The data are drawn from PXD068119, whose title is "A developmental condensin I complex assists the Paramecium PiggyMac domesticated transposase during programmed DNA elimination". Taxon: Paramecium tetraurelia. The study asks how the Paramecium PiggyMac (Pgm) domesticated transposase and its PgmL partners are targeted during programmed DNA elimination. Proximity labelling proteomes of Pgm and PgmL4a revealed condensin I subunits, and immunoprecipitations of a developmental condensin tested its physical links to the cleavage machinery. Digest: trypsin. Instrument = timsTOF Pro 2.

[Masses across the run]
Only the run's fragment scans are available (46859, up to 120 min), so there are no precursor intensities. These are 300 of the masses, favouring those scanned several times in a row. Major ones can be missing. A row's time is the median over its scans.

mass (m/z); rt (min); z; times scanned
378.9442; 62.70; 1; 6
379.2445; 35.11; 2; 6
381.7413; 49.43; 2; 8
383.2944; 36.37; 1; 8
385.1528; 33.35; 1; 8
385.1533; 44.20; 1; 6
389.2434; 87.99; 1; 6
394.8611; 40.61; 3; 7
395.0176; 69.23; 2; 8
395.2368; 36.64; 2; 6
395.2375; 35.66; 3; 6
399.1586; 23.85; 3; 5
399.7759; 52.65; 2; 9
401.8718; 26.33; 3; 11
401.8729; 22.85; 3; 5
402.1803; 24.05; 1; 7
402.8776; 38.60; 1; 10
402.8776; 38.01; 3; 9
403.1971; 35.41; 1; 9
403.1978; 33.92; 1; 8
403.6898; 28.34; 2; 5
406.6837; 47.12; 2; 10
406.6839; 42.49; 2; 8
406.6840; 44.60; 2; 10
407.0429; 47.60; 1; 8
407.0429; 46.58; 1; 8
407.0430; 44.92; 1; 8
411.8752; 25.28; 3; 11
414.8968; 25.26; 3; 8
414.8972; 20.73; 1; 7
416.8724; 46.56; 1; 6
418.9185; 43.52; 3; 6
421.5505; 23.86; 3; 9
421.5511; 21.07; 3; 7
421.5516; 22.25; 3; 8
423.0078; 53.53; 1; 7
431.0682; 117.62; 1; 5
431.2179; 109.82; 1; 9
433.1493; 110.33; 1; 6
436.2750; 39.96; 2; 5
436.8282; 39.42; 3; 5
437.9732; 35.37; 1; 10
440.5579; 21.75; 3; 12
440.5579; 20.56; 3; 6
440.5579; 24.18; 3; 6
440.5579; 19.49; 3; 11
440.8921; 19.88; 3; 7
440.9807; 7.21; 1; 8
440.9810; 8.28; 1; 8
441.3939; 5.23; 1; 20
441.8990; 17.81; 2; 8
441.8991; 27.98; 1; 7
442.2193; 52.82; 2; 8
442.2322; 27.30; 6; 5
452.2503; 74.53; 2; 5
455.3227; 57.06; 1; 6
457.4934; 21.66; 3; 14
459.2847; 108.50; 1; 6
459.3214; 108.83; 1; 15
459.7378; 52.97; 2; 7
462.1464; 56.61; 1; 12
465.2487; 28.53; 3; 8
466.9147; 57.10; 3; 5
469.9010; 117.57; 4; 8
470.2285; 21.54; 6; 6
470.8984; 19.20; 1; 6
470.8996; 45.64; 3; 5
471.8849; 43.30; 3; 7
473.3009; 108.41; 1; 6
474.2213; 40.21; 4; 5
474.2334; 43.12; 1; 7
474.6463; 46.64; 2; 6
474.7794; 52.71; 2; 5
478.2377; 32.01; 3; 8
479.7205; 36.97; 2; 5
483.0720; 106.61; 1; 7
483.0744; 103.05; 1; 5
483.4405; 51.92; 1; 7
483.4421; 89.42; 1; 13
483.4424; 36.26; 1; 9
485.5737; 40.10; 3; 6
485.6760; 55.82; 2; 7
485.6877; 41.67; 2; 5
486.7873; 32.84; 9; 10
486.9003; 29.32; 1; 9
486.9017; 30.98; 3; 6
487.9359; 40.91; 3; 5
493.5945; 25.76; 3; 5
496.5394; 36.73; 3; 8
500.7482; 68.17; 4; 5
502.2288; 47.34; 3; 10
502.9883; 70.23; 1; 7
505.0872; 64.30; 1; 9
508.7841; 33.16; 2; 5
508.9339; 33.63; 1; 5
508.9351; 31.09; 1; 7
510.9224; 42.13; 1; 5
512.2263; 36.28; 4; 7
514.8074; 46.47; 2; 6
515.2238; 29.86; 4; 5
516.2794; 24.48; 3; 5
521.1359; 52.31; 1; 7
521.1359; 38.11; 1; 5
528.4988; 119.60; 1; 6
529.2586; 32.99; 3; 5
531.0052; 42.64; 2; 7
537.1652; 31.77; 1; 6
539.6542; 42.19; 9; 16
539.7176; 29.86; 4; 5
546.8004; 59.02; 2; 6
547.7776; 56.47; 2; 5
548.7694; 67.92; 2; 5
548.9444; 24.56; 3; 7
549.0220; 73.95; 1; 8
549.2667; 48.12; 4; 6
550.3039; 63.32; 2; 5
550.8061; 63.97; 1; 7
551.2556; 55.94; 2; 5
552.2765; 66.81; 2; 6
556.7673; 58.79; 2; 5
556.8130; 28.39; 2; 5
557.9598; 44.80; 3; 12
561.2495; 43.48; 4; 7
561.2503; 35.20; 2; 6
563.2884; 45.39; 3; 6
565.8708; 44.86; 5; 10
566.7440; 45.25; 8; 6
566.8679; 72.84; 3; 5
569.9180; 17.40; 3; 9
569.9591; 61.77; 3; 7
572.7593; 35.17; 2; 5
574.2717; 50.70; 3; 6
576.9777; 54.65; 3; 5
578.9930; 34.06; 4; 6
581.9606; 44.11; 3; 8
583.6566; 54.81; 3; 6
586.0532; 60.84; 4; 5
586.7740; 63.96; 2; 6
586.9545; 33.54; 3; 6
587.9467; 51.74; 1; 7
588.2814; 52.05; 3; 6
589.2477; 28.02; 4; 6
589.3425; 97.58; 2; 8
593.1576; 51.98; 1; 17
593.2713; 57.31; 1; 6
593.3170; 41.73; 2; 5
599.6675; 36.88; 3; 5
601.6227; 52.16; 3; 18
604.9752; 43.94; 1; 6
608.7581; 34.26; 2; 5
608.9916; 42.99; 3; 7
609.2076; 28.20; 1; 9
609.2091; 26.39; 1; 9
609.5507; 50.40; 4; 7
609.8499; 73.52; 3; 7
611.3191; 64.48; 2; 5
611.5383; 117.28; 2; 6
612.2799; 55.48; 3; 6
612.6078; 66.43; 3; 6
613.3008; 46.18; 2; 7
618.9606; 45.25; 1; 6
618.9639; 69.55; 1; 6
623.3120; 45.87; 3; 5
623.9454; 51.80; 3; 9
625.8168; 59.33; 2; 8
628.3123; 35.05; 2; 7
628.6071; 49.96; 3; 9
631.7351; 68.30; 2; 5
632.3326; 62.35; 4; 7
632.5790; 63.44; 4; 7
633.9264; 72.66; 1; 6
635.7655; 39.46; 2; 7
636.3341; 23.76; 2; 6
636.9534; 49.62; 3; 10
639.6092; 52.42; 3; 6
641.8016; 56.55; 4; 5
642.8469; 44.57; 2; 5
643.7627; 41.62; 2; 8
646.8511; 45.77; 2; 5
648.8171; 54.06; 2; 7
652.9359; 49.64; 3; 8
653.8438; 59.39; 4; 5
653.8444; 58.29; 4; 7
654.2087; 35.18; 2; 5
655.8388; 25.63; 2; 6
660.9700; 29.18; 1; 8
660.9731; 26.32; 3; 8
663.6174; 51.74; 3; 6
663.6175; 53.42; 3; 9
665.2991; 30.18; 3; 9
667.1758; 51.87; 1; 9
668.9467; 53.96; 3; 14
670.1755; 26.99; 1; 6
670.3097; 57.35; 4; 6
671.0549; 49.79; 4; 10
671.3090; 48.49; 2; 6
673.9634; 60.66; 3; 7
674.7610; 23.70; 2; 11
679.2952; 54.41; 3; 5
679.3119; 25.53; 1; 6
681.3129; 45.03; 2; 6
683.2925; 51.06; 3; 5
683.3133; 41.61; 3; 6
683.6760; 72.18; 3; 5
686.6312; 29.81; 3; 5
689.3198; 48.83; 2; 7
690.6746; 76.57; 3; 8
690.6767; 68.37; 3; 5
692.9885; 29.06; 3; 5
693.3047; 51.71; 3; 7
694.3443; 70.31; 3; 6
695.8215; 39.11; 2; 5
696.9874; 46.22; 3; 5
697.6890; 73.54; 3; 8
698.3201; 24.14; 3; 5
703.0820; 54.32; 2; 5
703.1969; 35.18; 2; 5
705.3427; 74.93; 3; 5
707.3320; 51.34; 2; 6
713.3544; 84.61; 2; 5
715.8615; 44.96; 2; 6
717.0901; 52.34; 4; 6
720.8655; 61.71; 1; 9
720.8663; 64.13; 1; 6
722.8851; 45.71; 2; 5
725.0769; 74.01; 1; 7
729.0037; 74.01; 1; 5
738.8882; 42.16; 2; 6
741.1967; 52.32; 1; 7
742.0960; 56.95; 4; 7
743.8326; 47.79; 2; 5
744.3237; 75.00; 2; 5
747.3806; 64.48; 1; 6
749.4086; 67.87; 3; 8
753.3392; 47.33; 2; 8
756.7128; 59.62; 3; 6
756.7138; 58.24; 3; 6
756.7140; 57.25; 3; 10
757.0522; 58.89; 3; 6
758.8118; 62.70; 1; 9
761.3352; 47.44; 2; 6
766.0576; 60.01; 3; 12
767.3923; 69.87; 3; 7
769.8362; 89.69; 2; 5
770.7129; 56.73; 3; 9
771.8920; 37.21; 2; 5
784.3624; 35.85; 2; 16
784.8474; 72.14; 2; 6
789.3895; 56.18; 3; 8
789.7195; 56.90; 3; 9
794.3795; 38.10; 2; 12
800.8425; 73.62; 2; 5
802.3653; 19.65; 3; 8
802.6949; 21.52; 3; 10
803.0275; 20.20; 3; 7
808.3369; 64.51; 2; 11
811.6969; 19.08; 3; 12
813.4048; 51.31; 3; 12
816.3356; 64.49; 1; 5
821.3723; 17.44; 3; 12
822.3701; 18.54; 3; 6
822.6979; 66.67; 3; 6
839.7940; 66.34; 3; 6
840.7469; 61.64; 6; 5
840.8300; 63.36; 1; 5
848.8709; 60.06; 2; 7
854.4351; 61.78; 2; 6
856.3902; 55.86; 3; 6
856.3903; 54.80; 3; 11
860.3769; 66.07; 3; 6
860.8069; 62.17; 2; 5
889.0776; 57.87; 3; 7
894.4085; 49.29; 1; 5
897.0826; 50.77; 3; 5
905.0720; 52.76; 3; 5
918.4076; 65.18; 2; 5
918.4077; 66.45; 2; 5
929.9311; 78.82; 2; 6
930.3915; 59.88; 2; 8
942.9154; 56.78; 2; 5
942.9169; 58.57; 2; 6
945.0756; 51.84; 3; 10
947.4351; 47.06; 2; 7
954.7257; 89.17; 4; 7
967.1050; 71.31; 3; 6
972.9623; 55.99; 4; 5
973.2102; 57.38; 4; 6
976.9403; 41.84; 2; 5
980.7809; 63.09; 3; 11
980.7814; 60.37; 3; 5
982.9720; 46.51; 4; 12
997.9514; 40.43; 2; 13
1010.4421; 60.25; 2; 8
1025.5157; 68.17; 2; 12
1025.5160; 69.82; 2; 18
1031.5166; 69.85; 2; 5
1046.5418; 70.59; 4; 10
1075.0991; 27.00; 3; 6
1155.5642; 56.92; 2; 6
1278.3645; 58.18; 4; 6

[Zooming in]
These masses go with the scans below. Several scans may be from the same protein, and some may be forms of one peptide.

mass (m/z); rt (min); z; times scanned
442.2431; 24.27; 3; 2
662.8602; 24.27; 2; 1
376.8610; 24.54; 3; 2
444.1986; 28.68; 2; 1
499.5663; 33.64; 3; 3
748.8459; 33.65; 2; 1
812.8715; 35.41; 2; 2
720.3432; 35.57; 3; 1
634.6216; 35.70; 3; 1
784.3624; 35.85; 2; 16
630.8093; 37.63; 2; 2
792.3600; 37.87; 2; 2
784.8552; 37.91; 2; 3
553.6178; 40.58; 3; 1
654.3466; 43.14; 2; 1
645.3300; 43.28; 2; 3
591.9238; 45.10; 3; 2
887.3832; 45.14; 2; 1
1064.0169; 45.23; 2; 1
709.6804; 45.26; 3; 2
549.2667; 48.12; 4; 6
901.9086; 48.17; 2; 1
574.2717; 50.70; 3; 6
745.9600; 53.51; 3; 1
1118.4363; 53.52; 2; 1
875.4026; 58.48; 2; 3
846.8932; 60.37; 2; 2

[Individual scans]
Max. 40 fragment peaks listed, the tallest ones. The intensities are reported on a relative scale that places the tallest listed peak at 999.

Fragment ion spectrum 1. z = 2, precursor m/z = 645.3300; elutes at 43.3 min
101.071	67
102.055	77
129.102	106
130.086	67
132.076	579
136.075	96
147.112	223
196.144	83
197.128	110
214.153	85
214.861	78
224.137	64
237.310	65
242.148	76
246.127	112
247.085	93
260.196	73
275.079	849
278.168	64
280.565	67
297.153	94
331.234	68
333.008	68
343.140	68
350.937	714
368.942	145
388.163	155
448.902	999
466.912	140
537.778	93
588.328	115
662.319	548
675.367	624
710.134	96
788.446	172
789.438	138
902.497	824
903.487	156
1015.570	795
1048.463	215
What each peak is: 275.079 (b2) | 902.497 (y9) | 1015.570 (y10) | 675.367 (y7) | 147.112 (y1) | 788.446 (y8) | 388.163 (b3) | 588.328 (y6) | 129.102 (y1-H2O) | 247.085 (a2) | 102.055 (E immonium) | 260.196 (y2) | 331.234 (y3) | 130.086 (y1-NH3)
Peptide: NC[Carbamidomethyl]LNISGAEALK, 99%

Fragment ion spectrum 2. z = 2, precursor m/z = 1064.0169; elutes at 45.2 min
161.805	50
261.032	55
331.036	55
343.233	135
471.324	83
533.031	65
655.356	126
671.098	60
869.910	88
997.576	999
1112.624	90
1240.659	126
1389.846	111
What each peak is: 997.576 (y9) | 343.233 (y3) | 1240.659 (y11) | 655.356 (internal PGVSWK) | 471.324 (y4)
Peptide: EVDEEEGVQDPGVSWKPVK, 90%

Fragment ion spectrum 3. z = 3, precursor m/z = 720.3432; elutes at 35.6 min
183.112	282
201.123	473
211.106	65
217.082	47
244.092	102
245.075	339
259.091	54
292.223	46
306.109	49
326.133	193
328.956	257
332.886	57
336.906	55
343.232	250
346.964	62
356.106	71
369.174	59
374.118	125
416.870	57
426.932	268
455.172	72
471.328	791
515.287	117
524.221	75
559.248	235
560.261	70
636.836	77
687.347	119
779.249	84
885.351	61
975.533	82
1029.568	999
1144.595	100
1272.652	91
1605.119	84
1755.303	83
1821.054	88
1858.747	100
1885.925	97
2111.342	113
What each peak is: 1029.568 (y9) | 471.328 (y4) | 201.123 (a2) | 245.075 (internal DE) | 343.232 (y3) | 559.248 (internal PGVSW[Dioxidation]) | 326.133 (b3-H2O) | 374.118 (internal DEE) | 687.347 (internal PGVSW[Dioxidation]K) | 515.287 (y9²⁺) | 244.092 (internal QD) | 1144.595 (y10) | 1272.652 (y11) | 455.172 (b4-H2O) | 356.106 (internal DEE-H2O) | 211.106 (b2-H2O) | 369.174 (internal DPGV) | 259.091 (internal EE) | 306.109 (internal SW[Dioxidation]) | 217.082 (internal DE-CO)
Peptide: EVDEEEGVQDPGVSW[Dioxidation]KPVK, 35%

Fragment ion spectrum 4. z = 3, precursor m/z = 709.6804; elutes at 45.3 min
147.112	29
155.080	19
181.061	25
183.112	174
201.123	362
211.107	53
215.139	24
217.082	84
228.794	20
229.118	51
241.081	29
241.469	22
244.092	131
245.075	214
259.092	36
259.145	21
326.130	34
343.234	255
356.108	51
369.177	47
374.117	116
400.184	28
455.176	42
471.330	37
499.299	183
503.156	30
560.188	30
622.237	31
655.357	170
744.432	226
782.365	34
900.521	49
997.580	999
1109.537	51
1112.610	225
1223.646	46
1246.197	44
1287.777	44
The same neutral mass as scan 2, in a different charge state and at about the same time. The peaks in common include that scan's y3, y4 and y9.
What each peak is: 997.580 (y9) | 201.123 (a2) | 343.234 (y3) | 744.432 (y6) | 1112.610 (y10) | 245.075 (internal DE) | 499.299 (y9²⁺) | 655.357 (internal PGVSWK) | 244.092 (internal QD) | 374.117 (internal DEE) | 217.082 (internal DE-CO) | 211.107 (b2-H2O) | 229.118 (b2) | 356.108 (internal DEE-H2O) | 900.521 (y8) | 369.177 (internal DPGV) | 1223.646 (y11-NH3) | 455.176 (b4-H2O) | 471.330 (y4) | 259.092 (internal EE) | 326.130 (b3-H2O) | 241.081 (internal EE-H2O) | 147.112 (y1) | 400.184 (internal GVQD) | 155.080 (internal PG)
Peptide: EVDEEEGVQDPGVSWKPVK, 90%

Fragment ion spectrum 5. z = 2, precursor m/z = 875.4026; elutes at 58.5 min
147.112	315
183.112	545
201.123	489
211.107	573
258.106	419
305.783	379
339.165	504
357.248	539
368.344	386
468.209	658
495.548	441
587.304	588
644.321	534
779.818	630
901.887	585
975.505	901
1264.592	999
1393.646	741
What each peak is: 1264.592 (y10) | 975.505 (y8) | 1393.646 (y11) | 468.209 (b4-H2O) | 211.107 (b2-H2O) | 357.248 (y3) | 644.321 (y5) | 339.165 (b3-H2O) | 201.123 (a2) | 258.106 (internal QE) | 147.112 (y1)
Peptide: EVQEC[Carbamidomethyl]EFAID[Carbamidomethyl]DPIK, 20%; else EVQEC[Carbamidomethyl]EFAIDD[Carbamidomethyl]PIK, 20%
The peaks do not settle the modification site.

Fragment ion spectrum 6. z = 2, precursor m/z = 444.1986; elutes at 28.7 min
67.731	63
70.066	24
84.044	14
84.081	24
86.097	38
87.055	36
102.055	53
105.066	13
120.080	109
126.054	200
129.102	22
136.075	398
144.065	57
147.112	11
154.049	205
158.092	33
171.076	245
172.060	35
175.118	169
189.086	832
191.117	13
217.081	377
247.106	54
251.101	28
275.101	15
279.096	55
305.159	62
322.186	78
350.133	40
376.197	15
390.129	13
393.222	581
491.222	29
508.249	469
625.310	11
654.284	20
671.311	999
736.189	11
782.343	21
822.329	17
What each peak is: 671.311 (y5) | 189.086 (a2) | 393.222 (y3) | 508.249 (y4) | 136.075 (Y immonium) | 217.081 (b2) | 175.118 (y1) | 120.080 (F immonium) | 322.186 (y2) | 305.159 (y2-NH3) | 279.096 (internal YD) | 102.055 (E immonium) | 350.133 (internal YDA) | 158.092 (y1-NH3) | 491.222 (y4-NH3) | 251.101 (internal YD-CO) | 782.343 (y6-H2O) | 654.284 (y5-NH3) | 376.197 (y3-NH3) | 84.044 (E-H2O immonium)
Peptide: SEYDAFR, 99%

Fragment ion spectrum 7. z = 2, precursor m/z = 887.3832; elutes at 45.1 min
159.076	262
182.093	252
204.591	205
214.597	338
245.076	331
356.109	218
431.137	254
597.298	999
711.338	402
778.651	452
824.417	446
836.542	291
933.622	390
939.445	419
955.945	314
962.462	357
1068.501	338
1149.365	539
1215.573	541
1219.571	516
What each peak is: 597.298 (y5) | 824.417 (y7) | 939.445 (y8) | 711.338 (y6) | 159.076 (a2) | 431.137 (b4)
Peptide: DAEDEFQDLNPSEHK, 90%

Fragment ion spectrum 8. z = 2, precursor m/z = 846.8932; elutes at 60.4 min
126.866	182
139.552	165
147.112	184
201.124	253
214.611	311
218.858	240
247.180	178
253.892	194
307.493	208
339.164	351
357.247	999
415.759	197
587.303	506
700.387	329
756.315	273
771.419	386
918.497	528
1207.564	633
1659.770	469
What each peak is: 357.247 (y3) | 1207.564 (y10) | 918.497 (y8) | 587.303 (y5) | 771.419 (y7) | 339.164 (b3-H2O) | 700.387 (y6) | 201.124 (a2) | 147.112 (y1)
Peptide: EVQEC[Carbamidomethyl]EFAIDDPIK, 99%

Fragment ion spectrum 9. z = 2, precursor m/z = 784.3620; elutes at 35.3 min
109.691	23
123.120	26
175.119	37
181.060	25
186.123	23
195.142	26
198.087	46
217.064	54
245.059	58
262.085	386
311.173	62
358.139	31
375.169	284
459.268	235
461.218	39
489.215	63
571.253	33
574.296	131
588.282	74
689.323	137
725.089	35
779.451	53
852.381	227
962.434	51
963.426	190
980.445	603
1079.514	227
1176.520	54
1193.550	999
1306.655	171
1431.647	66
What each peak is: 1193.550 (y10) | 980.445 (y8) | 262.085 (b2) | 375.169 (b3) | 459.268 (y4) | 1079.514 (y9) | 852.381 (y7) | 963.426 (y8-NH3) | 1306.655 (y11) | 689.323 (y6) | 574.296 (y5) | 588.282 (b5) | 489.215 (b4) | 311.173 (b3-CH4SO) | 245.059 (b2-NH3) | 1176.520 (y10-NH3) | 962.434 (y8-H2O) | 198.087 (b2-CH4SO) | 461.218 (a4) | 175.119 (y1) | 571.253 (b5-NH3) | 358.139 (b3-NH3)
Peptide: M[Oxidation]NINVQYDDGQVR, 99%

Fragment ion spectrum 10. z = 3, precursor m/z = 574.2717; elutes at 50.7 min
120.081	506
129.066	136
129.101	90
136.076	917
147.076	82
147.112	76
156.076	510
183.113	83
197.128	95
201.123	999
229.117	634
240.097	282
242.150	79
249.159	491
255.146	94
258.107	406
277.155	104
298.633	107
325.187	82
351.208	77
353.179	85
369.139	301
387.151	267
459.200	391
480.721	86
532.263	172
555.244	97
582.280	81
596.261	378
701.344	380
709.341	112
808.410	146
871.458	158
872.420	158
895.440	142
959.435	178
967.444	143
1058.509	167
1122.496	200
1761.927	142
What each peak is: 201.123 (a2) | 136.076 (Y immonium) | 229.117 (b2) | 156.076 (y1) | 249.159 (internal IY-CO) | 258.107 (internal EQ) | 459.200 (y4) | 596.261 (y5) | 369.139 (internal EEQ-H2O) | 240.097 (internal EQ-H2O) | 387.151 (internal EEQ) | 1122.496 (y9) | 959.435 (y8) | 532.263 (y5-CH4SO) | 1058.509 (y9-CH4SO) | 872.420 (y7) | 808.410 (y7-CH4SO) | 895.440 (y8-CH4SO) | 709.341 (y6) | 298.633 (y5²⁺) | 277.155 (internal IY) | 255.146 (y2) | 582.280 (b5-NH3) | 242.150 (internal QI)
Peptide: VEEQIYSYIHGM[Oxidation]VH, 99%

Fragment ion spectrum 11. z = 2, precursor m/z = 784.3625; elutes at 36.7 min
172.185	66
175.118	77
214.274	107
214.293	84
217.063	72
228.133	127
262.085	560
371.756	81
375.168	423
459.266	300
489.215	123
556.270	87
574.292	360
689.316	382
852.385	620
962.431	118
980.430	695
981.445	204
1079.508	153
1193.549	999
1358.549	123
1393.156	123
Same precursor as scan 9. Shared peaks include that scan's b4, y1, y4, y5, y6, y7, y9 and y10.
What each peak is: 1193.549 (y10) | 852.385 (y7) | 262.085 (b2) | 375.168 (b3) | 689.316 (y6) | 574.292 (y5) | 459.266 (y4) | 1079.508 (y9) | 228.133 (internal NI) | 489.215 (b4) | 962.431 (y8-H2O) | 175.118 (y1)
Peptide: M[Oxidation]NINVQYDDGQVR, 99%

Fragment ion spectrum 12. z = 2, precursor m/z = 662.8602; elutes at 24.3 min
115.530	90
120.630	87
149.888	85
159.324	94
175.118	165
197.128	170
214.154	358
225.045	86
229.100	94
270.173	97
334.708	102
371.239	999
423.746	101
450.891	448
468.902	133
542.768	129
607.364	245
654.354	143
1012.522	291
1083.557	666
What each peak is: 371.239 (y3) | 1083.557 (y9) | 214.154 (a2) | 1012.522 (y8) | 607.364 (y5) | 197.128 (internal VP) | 175.118 (y1)
Peptide: QLANYQHVPVR, 99%

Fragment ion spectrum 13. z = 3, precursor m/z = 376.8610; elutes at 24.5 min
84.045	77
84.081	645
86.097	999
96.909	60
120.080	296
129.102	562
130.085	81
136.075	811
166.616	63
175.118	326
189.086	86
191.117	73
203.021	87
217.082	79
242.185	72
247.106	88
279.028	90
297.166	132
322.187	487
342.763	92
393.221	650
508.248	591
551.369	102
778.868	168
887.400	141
Relative to scan 6, this peptide measures about 241.18 Da heavier. Recurring here: that scan's y1, y2, y3 and y4.
What each peak is: 86.097 (L/I immonium) | 136.075 (Y immonium) | 393.221 (y3) | 84.081 (K-NH3 immonium) | 508.248 (y4) | 322.187 (y2) | 175.118 (y1) | 120.080 (F immonium) | 887.400 (y7) | 189.086 (internal SE-CO) | 217.082 (internal SE) | 84.045 (E-H2O immonium) | 242.185 (b2)
Peptide: IKSEYDAFR, 99%

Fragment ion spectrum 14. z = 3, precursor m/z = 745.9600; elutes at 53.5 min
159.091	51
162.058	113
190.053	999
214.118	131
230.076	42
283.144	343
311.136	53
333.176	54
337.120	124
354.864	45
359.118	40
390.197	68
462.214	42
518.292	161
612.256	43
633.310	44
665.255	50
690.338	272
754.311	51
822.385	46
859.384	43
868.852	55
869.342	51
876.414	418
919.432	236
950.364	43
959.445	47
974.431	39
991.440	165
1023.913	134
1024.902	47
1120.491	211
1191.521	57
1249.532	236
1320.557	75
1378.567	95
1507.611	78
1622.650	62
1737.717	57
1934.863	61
What each peak is: 190.053 (b1) | 876.414 (y7) | 283.144 (internal FY-CO) | 690.338 (y6) | 1249.532 (y10) | 1120.491 (y9) | 991.440 (y8) | 518.292 (y4) | 1023.913 (y16²⁺) | 337.120 (b2) | 162.058 (a1) | 1378.567 (y11) | 1507.611 (y12) | 390.197 (y3) | 1622.650 (y13) | 868.852 (y14²⁺) | 311.136 (internal FY) | 754.311 (y12²⁺) | 159.091 (W immonium) | 665.255 (b5-CH4SO) | 633.310 (y5) | 859.384 (y7-NH3) | 950.364 (y15²⁺) | 230.076 (internal ND) | 359.118 (internal NDE) | 974.431 (y8-NH3)
Peptide: [Acetyl]-M[Oxidation]FYNDEEEEDWGDKNEK, 99%

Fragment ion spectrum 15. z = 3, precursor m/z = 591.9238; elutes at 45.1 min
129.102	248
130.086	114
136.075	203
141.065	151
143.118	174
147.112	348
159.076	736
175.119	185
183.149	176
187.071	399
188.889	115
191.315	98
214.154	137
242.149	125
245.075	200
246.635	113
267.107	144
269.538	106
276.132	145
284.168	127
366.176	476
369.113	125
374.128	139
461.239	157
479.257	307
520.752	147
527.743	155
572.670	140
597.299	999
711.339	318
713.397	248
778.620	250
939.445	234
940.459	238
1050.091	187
Same neutral mass as scan 7, in a different charge state and at about the same time. Recurring here: scan 7's y5, y6 and y8.
What each peak is: 597.299 (y5) | 159.076 (a2) | 187.071 (b2) | 147.112 (y1) | 711.339 (y6) | 129.102 (y1-H2O) | 939.445 (y8) | 245.075 (internal ED) | 276.132 (internal FQ) | 267.107 (internal EH) | 284.168 (y2) | 130.086 (y1-NH3)
Peptide: DAEDEFQDLNPSEHK, 90%

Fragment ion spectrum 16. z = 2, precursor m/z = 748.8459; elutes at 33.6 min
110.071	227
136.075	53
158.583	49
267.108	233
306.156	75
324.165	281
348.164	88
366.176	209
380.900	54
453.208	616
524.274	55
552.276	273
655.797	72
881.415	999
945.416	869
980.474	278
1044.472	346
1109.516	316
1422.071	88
What each peak is: 881.415 (y7-CH4SO) | 945.416 (y7) | 453.208 (b4) | 1044.472 (y8) | 324.165 (b3) | 552.276 (b5) | 267.108 (internal HE) | 110.071 (H immonium) | 366.176 (internal VHE) | 348.164 (internal VHE-H2O) | 306.156 (b3-H2O) | 655.797 (y10²⁺) | 136.075 (Y immonium)
Peptide: SVHEVPESFYM[Oxidation]R, 90%

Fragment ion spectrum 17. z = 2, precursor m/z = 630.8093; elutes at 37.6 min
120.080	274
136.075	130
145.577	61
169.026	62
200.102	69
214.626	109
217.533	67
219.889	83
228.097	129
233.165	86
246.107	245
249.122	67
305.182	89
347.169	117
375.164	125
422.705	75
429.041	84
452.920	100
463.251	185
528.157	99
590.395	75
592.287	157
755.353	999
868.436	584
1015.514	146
What each peak is: 755.353 (y7) | 868.436 (y8) | 120.080 (F immonium) | 246.107 (b3) | 463.251 (y5) | 592.287 (y6) | 1015.514 (y9) | 136.075 (Y immonium) | 228.097 (b3-H2O) | 375.164 (b4-H2O) | 305.182 (y3) | 249.122 (internal TF)
Peptide: SGTFIYEASTGK, 99%

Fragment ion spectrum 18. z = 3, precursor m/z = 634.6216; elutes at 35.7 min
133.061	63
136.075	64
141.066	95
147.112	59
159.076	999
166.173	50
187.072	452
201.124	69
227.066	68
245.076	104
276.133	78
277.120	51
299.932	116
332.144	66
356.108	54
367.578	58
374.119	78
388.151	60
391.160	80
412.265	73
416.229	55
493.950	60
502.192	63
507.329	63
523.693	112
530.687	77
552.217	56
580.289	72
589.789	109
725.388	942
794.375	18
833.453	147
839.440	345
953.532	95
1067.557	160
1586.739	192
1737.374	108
Compared with scan 7, the neutral mass is about 128.09 Da heavier. Moved by the same mass: that scan's y5 to 725.388 (y6 here), y6 to 839.440 (y7 here), y8 to 1067.557 (y9 here).
What each peak is: 159.076 (a2) | 725.388 (y6) | 187.072 (b2) | 839.440 (y7) | 1586.739 (y13) | 1067.557 (y9) | 589.789 (y10-NH3²⁺) | 245.076 (internal ED) | 391.160 (internal FQD) | 276.133 (internal FQ) | 374.119 (internal EDE) | 412.265 (y3) | 227.066 (internal ED-H2O) | 147.112 (y1) | 356.108 (internal EDE-H2O) | 277.120 (internal EF)
Peptide: DAEDEFQDLNPSEHKK, 90%

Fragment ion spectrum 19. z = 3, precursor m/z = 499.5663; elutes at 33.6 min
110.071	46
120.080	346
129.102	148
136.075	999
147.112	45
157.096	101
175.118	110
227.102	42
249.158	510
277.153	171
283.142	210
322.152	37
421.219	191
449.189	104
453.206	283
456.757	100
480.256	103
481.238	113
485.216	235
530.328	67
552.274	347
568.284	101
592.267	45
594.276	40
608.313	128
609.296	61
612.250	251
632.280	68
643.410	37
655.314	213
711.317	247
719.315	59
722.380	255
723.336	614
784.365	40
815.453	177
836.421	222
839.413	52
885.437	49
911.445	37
What each peak is: 136.075 (Y immonium) | 552.274 (b5) | 120.080 (F immonium) | 453.206 (b4) | 485.216 (y3) | 655.314 (y5-CH4SO) | 421.219 (y3-CH4SO) | 175.118 (y1) | 568.284 (y4-CH4SO) | 632.280 (y4) | 719.315 (y5) | 110.071 (H immonium) | 322.152 (y2)
Peptide: SVHEVPESFYM[Oxidation]R, 99%

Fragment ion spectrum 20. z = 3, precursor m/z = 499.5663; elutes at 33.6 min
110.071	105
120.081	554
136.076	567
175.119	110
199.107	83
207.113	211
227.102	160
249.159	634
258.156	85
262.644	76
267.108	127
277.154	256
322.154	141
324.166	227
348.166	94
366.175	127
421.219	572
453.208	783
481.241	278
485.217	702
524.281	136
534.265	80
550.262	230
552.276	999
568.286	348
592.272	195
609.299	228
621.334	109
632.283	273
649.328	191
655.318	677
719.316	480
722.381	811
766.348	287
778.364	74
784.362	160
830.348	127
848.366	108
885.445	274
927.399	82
Same precursor as scan 19 and at about the same time. Recurring here: that scan's b4, b5, y1, y2, y3, y4 and y5.
What each peak is: 552.276 (b5) | 453.208 (b4) | 485.217 (y3) | 655.318 (y5-CH4SO) | 421.219 (y3-CH4SO) | 136.076 (Y immonium) | 120.081 (F immonium) | 719.316 (y5) | 568.286 (y4-CH4SO) | 632.283 (y4) | 324.166 (b3) | 649.328 (b6) | 784.362 (y6-CH4SO) | 227.102 (internal PE) | 322.154 (y2) | 524.281 (a5) | 830.348 (y6-H2O) | 267.108 (internal HE) | 366.175 (internal VHE) | 175.119 (y1) | 621.334 (a6) | 848.366 (y6) | 110.071 (H immonium) | 348.166 (internal VHE-H2O) | 258.156 (y2-CH4SO) | 199.107 (internal PE-CO) | 927.399 (y7-H2O) | 534.265 (b5-H2O) | 778.364 (b7)
Peptide: SVHEVPESFYM[Oxidation]R, 99%

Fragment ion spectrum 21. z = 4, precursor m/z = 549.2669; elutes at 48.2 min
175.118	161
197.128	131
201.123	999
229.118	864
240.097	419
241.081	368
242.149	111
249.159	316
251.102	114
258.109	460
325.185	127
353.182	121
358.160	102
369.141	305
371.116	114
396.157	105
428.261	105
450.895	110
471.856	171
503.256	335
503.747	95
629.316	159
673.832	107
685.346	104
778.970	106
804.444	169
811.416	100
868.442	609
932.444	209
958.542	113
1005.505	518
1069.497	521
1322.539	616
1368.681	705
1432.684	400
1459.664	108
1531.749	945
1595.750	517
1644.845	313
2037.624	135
Against scan 10, this peptide measures about 473.25 Da heavier. Recurring here: that scan's b2. Shifted by that mass: that scan's y1 to 629.316 (y5 here), y4 to 932.444 (y8 here), y5 to 1069.497 (y9 here), y8 to 1432.684 (y12 here), y9 to 1595.750 (y13 here).
What each peak is: 201.123 (a2) | 1531.749 (y13-CH4SO) | 229.118 (b2) | 1368.681 (y12-CH4SO) | 868.442 (y8-CH4SO) | 1069.497 (y9) | 1005.505 (y9-CH4SO) | 1595.750 (y13) | 1432.684 (y12) | 932.444 (y8) | 175.118 (y1) | 629.316 (y5) | 428.261 (y4-CH4SO) | 358.160 (b3)
Peptide: VEEQIYSYIHGM[Oxidation]VHM[Oxidation]GIR, 90%

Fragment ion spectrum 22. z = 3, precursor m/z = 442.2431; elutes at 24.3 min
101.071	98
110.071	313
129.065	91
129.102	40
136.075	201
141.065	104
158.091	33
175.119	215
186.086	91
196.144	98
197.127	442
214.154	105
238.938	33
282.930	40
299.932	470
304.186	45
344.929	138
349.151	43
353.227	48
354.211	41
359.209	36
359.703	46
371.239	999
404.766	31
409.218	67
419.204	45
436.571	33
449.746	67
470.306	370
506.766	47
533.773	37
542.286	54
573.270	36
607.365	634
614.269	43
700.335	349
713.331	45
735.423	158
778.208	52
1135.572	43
Same neutral mass as scan 12, at another charge and at about the same time. Recurring here: scan 12's y1, y3 and y5.
What each peak is: 371.239 (y3) | 607.365 (y5) | 197.127 (internal VP) | 470.306 (y4) | 700.335 (b6-H2O) | 110.071 (H immonium) | 175.119 (y1) | 136.075 (Y immonium) | 735.423 (y6) | 214.154 (a2) | 101.071 (a1) | 186.086 (internal AN) | 409.218 (b4-H2O) | 449.746 (y7²⁺) | 542.286 (y9²⁺) | 353.227 (y3-H2O) | 506.766 (y8²⁺) | 359.703 (y6-NH3²⁺) | 419.204 (b7-H2O²⁺) | 304.186 (y5²⁺) | 349.151 (internal ANY) | 354.211 (y3-NH3) | 533.773 (y9-NH3²⁺) | 573.270 (b5-NH3) | 158.091 (y1-NH3)
Peptide: QLANYQHVPVR, 99%

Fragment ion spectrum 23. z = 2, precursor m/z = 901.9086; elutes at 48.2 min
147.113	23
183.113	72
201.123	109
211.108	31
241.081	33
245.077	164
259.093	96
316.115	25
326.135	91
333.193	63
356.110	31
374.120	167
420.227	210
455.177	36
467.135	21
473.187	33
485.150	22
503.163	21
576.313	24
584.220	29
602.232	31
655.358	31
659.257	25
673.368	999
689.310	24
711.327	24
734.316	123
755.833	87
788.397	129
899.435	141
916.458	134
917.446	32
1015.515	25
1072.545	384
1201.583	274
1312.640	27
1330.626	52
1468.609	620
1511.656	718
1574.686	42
Against scan 2, this peptide measures about 324.22 Da lighter. Shifted by that mass: that scan's y4 to 147.113 (y1 here), y9 to 673.368 (y6 here), y11 to 916.458 (y8 here).
What each peak is: 673.368 (y6) | 1072.545 (y10) | 1201.583 (y11) | 420.227 (y3) | 374.120 (internal DEE) | 245.077 (internal DE) | 899.435 (y8-NH3) | 916.458 (y8) | 788.397 (y7) | 201.123 (a2) | 259.093 (internal EE) | 326.135 (b3-H2O) | 333.193 (y2) | 1330.626 (y12) | 1574.686 (y14) | 455.177 (b4-H2O) | 241.081 (internal EE-H2O) | 473.187 (b4) | 211.108 (b2-H2O) | 356.110 (internal DEE-H2O) | 602.232 (b5) | 655.358 (y6-H2O) | 584.220 (b5-H2O) | 1015.515 (y9) | 316.115 (internal EEG) | 576.313 (y5) | 147.113 (y1) | 503.163 (internal DEEE)
Peptide: EVDEEEGVQDPGVSWK, 99%

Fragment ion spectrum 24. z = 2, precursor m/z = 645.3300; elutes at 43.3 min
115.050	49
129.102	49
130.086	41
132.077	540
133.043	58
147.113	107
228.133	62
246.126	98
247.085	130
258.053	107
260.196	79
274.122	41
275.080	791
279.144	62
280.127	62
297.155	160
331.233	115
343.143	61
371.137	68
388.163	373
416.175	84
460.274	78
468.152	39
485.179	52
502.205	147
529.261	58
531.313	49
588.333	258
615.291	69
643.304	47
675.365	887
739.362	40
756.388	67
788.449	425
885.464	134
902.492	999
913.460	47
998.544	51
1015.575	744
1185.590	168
Same precursor as scan 1 and at about the same time. The peaks in common include that scan's y1, y2, y3, y6, y7, y8, y9 and y10.
What each peak is: 902.492 (y9) | 675.365 (y7) | 275.080 (b2) | 1015.575 (y10) | 788.449 (y8) | 388.163 (b3) | 588.333 (y6) | 502.205 (b4) | 885.464 (y9-NH3) | 247.085 (a2) | 331.233 (y3) | 258.053 (b2-NH3) | 147.113 (y1) | 246.126 (internal C[Carbamidomethyl]L-CO) | 260.196 (y2) | 460.274 (y4) | 615.291 (b5) | 371.137 (b3-NH3) | 228.133 (internal LN) | 133.043 (C(cam) immonium) | 485.179 (b4-NH3) | 998.544 (y10-NH3) | 129.102 (y1-H2O) | 531.313 (y5) | 274.122 (internal C[Carbamidomethyl]L) | 130.086 (y1-NH3)
Peptide: NC[Carbamidomethyl]LNISGAEALK, 99%

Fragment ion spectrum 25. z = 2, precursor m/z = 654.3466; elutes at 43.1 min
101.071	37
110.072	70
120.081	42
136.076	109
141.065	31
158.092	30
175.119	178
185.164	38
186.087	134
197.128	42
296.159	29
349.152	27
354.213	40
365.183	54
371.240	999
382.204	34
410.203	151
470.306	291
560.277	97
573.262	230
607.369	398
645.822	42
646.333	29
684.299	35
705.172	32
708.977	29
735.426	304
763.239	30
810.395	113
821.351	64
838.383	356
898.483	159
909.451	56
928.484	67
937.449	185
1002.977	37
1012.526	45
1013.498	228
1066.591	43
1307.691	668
Compared with scan 12, this peptide measures about 17.03 Da lighter. Shared peaks include scan 12's y1, y3, y5 and y8.
What each peak is: 371.240 (y3) | 1307.691 (p) | 607.369 (y5) | 838.383 (b7) | 735.426 (y6) | 470.306 (y4) | 573.262 (b5) | 937.449 (b8) | 175.119 (y1) | 898.483 (y7) | 410.203 (b4) | 186.087 (internal AN) | 136.076 (Y immonium) | 110.072 (H immonium) | 821.351 (b7-NH3) | 909.451 (a8) | 1012.526 (y8) | 645.822 (p-NH3²⁺) | 197.128 (a2) | 354.213 (y3-NH3) | 101.071 (Q immonium) | 684.299 (b6-NH3) | 382.204 (a4) | 158.092 (y1-NH3) | 296.159 (b3) | 349.152 (internal ANY)
Peptide: [Gln->pyro-Glu]-QLANYQHVPVR, 99%

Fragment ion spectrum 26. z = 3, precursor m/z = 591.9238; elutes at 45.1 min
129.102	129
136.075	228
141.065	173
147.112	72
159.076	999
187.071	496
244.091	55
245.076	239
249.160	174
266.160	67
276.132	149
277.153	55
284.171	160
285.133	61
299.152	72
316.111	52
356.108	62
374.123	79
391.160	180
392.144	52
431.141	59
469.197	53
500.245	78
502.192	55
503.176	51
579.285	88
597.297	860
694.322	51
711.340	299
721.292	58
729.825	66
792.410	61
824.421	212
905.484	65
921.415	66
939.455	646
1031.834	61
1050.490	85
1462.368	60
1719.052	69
The same precursor as scan 15 and at about the same time. Recurring here: scan 15's b2, y1, y2, y5, y6 and y8.
What each peak is: 159.076 (a2) | 597.297 (y5) | 939.455 (y8) | 187.071 (b2) | 711.340 (y6) | 245.076 (internal ED) | 824.421 (y7) | 391.160 (internal FQD) | 284.171 (y2) | 276.132 (internal FQ) | 129.102 (y1-H2O) | 579.285 (y5-H2O) | 1050.490 (y9-NH3) | 500.245 (y4) | 147.112 (y1) | 299.152 (y5²⁺) | 266.160 (y2-H2O) | 729.825 (y12²⁺) | 431.141 (b4) | 244.091 (internal QD) | 392.144 (internal DEF) | 316.111 (b3)
Peptide: DAEDEFQDLNPSEHK, 99%

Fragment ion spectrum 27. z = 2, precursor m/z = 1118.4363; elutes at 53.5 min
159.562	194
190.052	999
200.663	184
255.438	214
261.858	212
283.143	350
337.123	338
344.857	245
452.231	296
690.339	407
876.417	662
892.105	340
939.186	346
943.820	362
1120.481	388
The same neutral mass as scan 14, in a different charge state and at about the same time. Shared peaks include scan 14's b1, b2, y6, y7 and y9.
What each peak is: 190.052 (b1) | 876.417 (y7) | 690.339 (y6) | 1120.481 (y9) | 337.123 (b2)
Peptide: [Acetyl]-M[Oxidation]FYNDEEEEDWGDKNEK, 90%

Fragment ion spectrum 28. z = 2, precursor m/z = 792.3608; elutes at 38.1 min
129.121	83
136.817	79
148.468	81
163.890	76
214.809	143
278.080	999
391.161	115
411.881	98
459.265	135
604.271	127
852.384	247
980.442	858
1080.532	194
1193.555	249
What each peak is: 278.080 (b2) | 980.442 (y8) | 1193.555 (y10) | 852.384 (y7) | 459.265 (y4) | 604.271 (b5) | 391.161 (b3)
Peptide: M[Dioxidation]NINVQYDDGQVR, 40%

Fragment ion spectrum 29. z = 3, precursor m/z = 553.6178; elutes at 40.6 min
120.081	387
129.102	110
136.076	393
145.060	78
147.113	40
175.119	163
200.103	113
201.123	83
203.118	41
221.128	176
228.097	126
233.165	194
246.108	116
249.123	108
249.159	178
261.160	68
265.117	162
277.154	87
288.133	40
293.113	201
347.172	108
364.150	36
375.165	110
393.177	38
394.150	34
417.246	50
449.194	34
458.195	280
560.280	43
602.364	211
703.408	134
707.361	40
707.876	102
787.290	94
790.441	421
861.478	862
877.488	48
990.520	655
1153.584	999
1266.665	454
Compared with scan 17, this peptide measures about 398.23 Da heavier. Shared peaks include scan 17's b3. Moved by the same mass: scan 17's y3 to 703.408 (y6 here), y5 to 861.478 (y8 here), y6 to 990.520 (y9 here), y7 to 1153.584 (y10 here), y8 to 1266.665 (y11 here).
What each peak is: 1153.584 (y10) | 861.478 (y8) | 990.520 (y9) | 1266.665 (y11) | 790.441 (y7) | 136.076 (Y immonium) | 120.081 (F immonium) | 602.364 (y5) | 293.113 (internal YE) | 233.165 (internal FI-CO) | 249.159 (internal IY-CO) | 221.128 (internal TF-CO) | 175.119 (y1) | 265.117 (internal YE-CO) | 703.408 (y6) | 228.097 (b3-H2O) | 246.108 (b3) | 375.165 (b4-H2O) | 249.123 (internal TF) | 277.154 (internal IY) | 145.060 (b2) | 261.160 (internal FI) | 417.246 (y3) | 393.177 (b4) | 364.150 (internal YEA)
Peptide: SGTFIYEASTGKLER, 99%

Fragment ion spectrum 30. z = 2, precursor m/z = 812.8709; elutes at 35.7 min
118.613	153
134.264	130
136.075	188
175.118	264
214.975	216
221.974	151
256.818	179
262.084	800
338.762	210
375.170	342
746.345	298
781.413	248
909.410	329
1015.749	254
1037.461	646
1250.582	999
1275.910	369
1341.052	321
What each peak is: 1250.582 (y10) | 262.084 (b2) | 1037.461 (y8) | 375.170 (b3) | 909.410 (y7) | 746.345 (y6) | 175.118 (y1) | 136.075 (Y immonium)
Peptide: M[Oxidation]NINVQYD[Carbamidomethyl]DGQVR, 40%; else M[Oxidation]NINVQYDD[Carbamidomethyl]GQVR, 35%
The peaks do not settle the modification site.

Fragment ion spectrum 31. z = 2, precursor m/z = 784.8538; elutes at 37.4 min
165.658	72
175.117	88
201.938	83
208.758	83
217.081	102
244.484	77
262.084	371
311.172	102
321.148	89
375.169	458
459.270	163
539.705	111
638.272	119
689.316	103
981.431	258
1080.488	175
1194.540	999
Against scan 11, the neutral mass is about 0.98 Da heavier. Recurring here: scan 11's b2, b3, y1, y4 and y6. Shifted by that mass: that scan's y9 to 1080.488, y10 to 1194.540.
What each peak is: 1194.540 (y10) | 375.169 (b3) | 262.084 (b2) | 981.431 (y8) | 1080.488 (y9) | 459.270 (y4) | 689.316 (y6) | 311.172 (b3-CH4SO) | 175.117 (y1)
Peptide: M[Oxidation]NINVQ[Deamidated]YDDGQVR, 95%

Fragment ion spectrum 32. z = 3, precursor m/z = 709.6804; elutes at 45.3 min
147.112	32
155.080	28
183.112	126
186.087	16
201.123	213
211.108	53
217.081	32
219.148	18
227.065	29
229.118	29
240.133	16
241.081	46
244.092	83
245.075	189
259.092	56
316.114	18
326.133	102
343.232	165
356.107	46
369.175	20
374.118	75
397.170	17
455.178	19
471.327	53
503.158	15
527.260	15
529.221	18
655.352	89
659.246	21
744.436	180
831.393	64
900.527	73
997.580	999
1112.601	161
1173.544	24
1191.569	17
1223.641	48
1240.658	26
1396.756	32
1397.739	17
The same precursor as scan 4 and at about the same time. The peaks in common include that scan's b2, y1, y3, y4, y6, y8, y9 and y10.
What each peak is: 997.580 (y9) | 201.123 (a2) | 245.075 (internal DE) | 744.436 (y6) | 343.232 (y3) | 1112.601 (y10) | 326.133 (b3-H2O) | 655.352 (internal PGVSWK) | 244.092 (internal QD) | 374.118 (internal DEE) | 900.527 (y8) | 259.092 (internal EE) | 211.108 (b2-H2O) | 471.327 (y4) | 1223.641 (y11-NH3) | 241.081 (internal EE-H2O) | 356.107 (internal DEE-H2O) | 217.081 (internal DE-CO) | 1396.756 (y13) | 147.112 (y1) | 227.065 (internal DE-H2O) | 229.118 (b2) | 155.080 (internal PG) | 1240.658 (y11) | 369.175 (internal DPGV) | 455.178 (b4-H2O) | 316.114 (internal EEG) | 503.158 (internal DEEE) | 527.260 (internal PGVSW)
Peptide: EVDEEEGVQDPGVSWKPVK, 99%

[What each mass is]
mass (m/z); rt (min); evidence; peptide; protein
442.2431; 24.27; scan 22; QLANYQHVPVR; PiggyBac transposable element-derived protein domain-containing protein (A0DFJ7)
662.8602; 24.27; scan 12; QLANYQHVPVR; PiggyBac transposable element-derived protein domain-containing protein (A0DFJ7)
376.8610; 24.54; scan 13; IKSEYDAFR; PiggyBac transposable element-derived protein domain-containing protein (A0DFJ7)
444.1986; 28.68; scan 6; SEYDAFR; PiggyBac transposable element-derived protein domain-containing protein (A0DFJ7)
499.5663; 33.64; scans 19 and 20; SVHEVPESFYM[Oxidation]R; PiggyBac transposable element-derived protein domain-containing protein (A0DFJ7)
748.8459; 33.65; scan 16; SVHEVPESFYM[Oxidation]R; PiggyBac transposable element-derived protein domain-containing protein (A0DFJ7)
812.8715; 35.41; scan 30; M[Oxidation]NINVQYD[Carbamidomethyl]DGQVR (only a guess); PiggyBac transposable element-derived protein domain-containing protein (A0DFJ7), if the peptide is right
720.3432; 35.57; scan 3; EVDEEEGVQDPGVSW[Dioxidation]KPVK (only a guess); PiggyBac transposable element-derived protein domain-containing protein (A0DFJ7), if the peptide is right
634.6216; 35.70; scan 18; DAEDEFQDLNPSEHKK; PiggyBac transposable element-derived protein domain-containing protein (A0DFJ7)
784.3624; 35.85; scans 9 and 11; M[Oxidation]NINVQYDDGQVR; PiggyBac transposable element-derived protein domain-containing protein (A0DFJ7)
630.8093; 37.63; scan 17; SGTFIYEASTGK; PiggyBac transposable element-derived protein domain-containing protein (A0DFJ7)
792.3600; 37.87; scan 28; M[Dioxidation]NINVQYDDGQVR (only a guess); PiggyBac transposable element-derived protein domain-containing protein (A0DFJ7), if the peptide is right
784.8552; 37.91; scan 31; M[Oxidation]NINVQ[Deamidated]YDDGQVR; PiggyBac transposable element-derived protein domain-containing protein (A0DFJ7)
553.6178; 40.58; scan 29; SGTFIYEASTGKLER; PiggyBac transposable element-derived protein domain-containing protein (A0DFJ7)
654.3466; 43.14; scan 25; [Gln->pyro-Glu]-QLANYQHVPVR; PiggyBac transposable element-derived protein domain-containing protein (A0DFJ7)
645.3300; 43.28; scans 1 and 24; NC[Carbamidomethyl]LNISGAEALK; PiggyBac transposable element-derived protein domain-containing protein (A0DFJ7)
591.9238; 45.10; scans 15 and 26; DAEDEFQDLNPSEHK; PiggyBac transposable element-derived protein domain-containing protein (A0DFJ7)
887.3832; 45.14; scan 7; DAEDEFQDLNPSEHK; PiggyBac transposable element-derived protein domain-containing protein (A0DFJ7)
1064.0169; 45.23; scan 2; EVDEEEGVQDPGVSWKPVK; PiggyBac transposable element-derived protein domain-containing protein (A0DFJ7)
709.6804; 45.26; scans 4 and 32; EVDEEEGVQDPGVSWKPVK; PiggyBac transposable element-derived protein domain-containing protein (A0DFJ7)
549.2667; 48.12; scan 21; VEEQIYSYIHGM[Oxidation]VHM[Oxidation]GIR; PiggyBac transposable element-derived protein domain-containing protein (A0DFJ7)
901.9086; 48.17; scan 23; EVDEEEGVQDPGVSWK; PiggyBac transposable element-derived protein domain-containing protein (A0DFJ7)
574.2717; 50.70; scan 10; VEEQIYSYIHGM[Oxidation]VH; PiggyBac transposable element-derived protein domain-containing protein (A0DFJ7)
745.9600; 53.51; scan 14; [Acetyl]-M[Oxidation]FYNDEEEEDWGDKNEK; PiggyBac transposable element-derived protein domain-containing protein (A0DFJ7)
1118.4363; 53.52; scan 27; [Acetyl]-M[Oxidation]FYNDEEEEDWGDKNEK; PiggyBac transposable element-derived protein domain-containing protein (A0DFJ7)
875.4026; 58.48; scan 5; EVQEC[Carbamidomethyl]EFAID[Carbamidomethyl]DPIK (only a guess); PiggyBac transposable element-derived protein domain-containing protein (A0DFJ7), if the peptide is right
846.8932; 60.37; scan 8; EVQEC[Carbamidomethyl]EFAIDDPIK; PiggyBac transposable element-derived protein domain-containing protein (A0DFJ7)

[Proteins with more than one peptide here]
- Scans 1, 2, 4, 6, 7, 8, 9, 10, 11, 12, 13, 14, 15, 16, 17, 18, 19, 20, 21, 22, 23, 24, 25, 26, 27, 29, 31 and 32: 16 peptides of PiggyBac transposable element-derived protein domain-containing protein (GSPATT00016627001, A0DFJ7). These scans cover residues 1-33, 52-65, 68-78, 85-97, 115-129, 170-200, 218-226, 249-266 and 356-367 of its 1065 residues. Scans 3, 5, 28 and 30 may belong here too.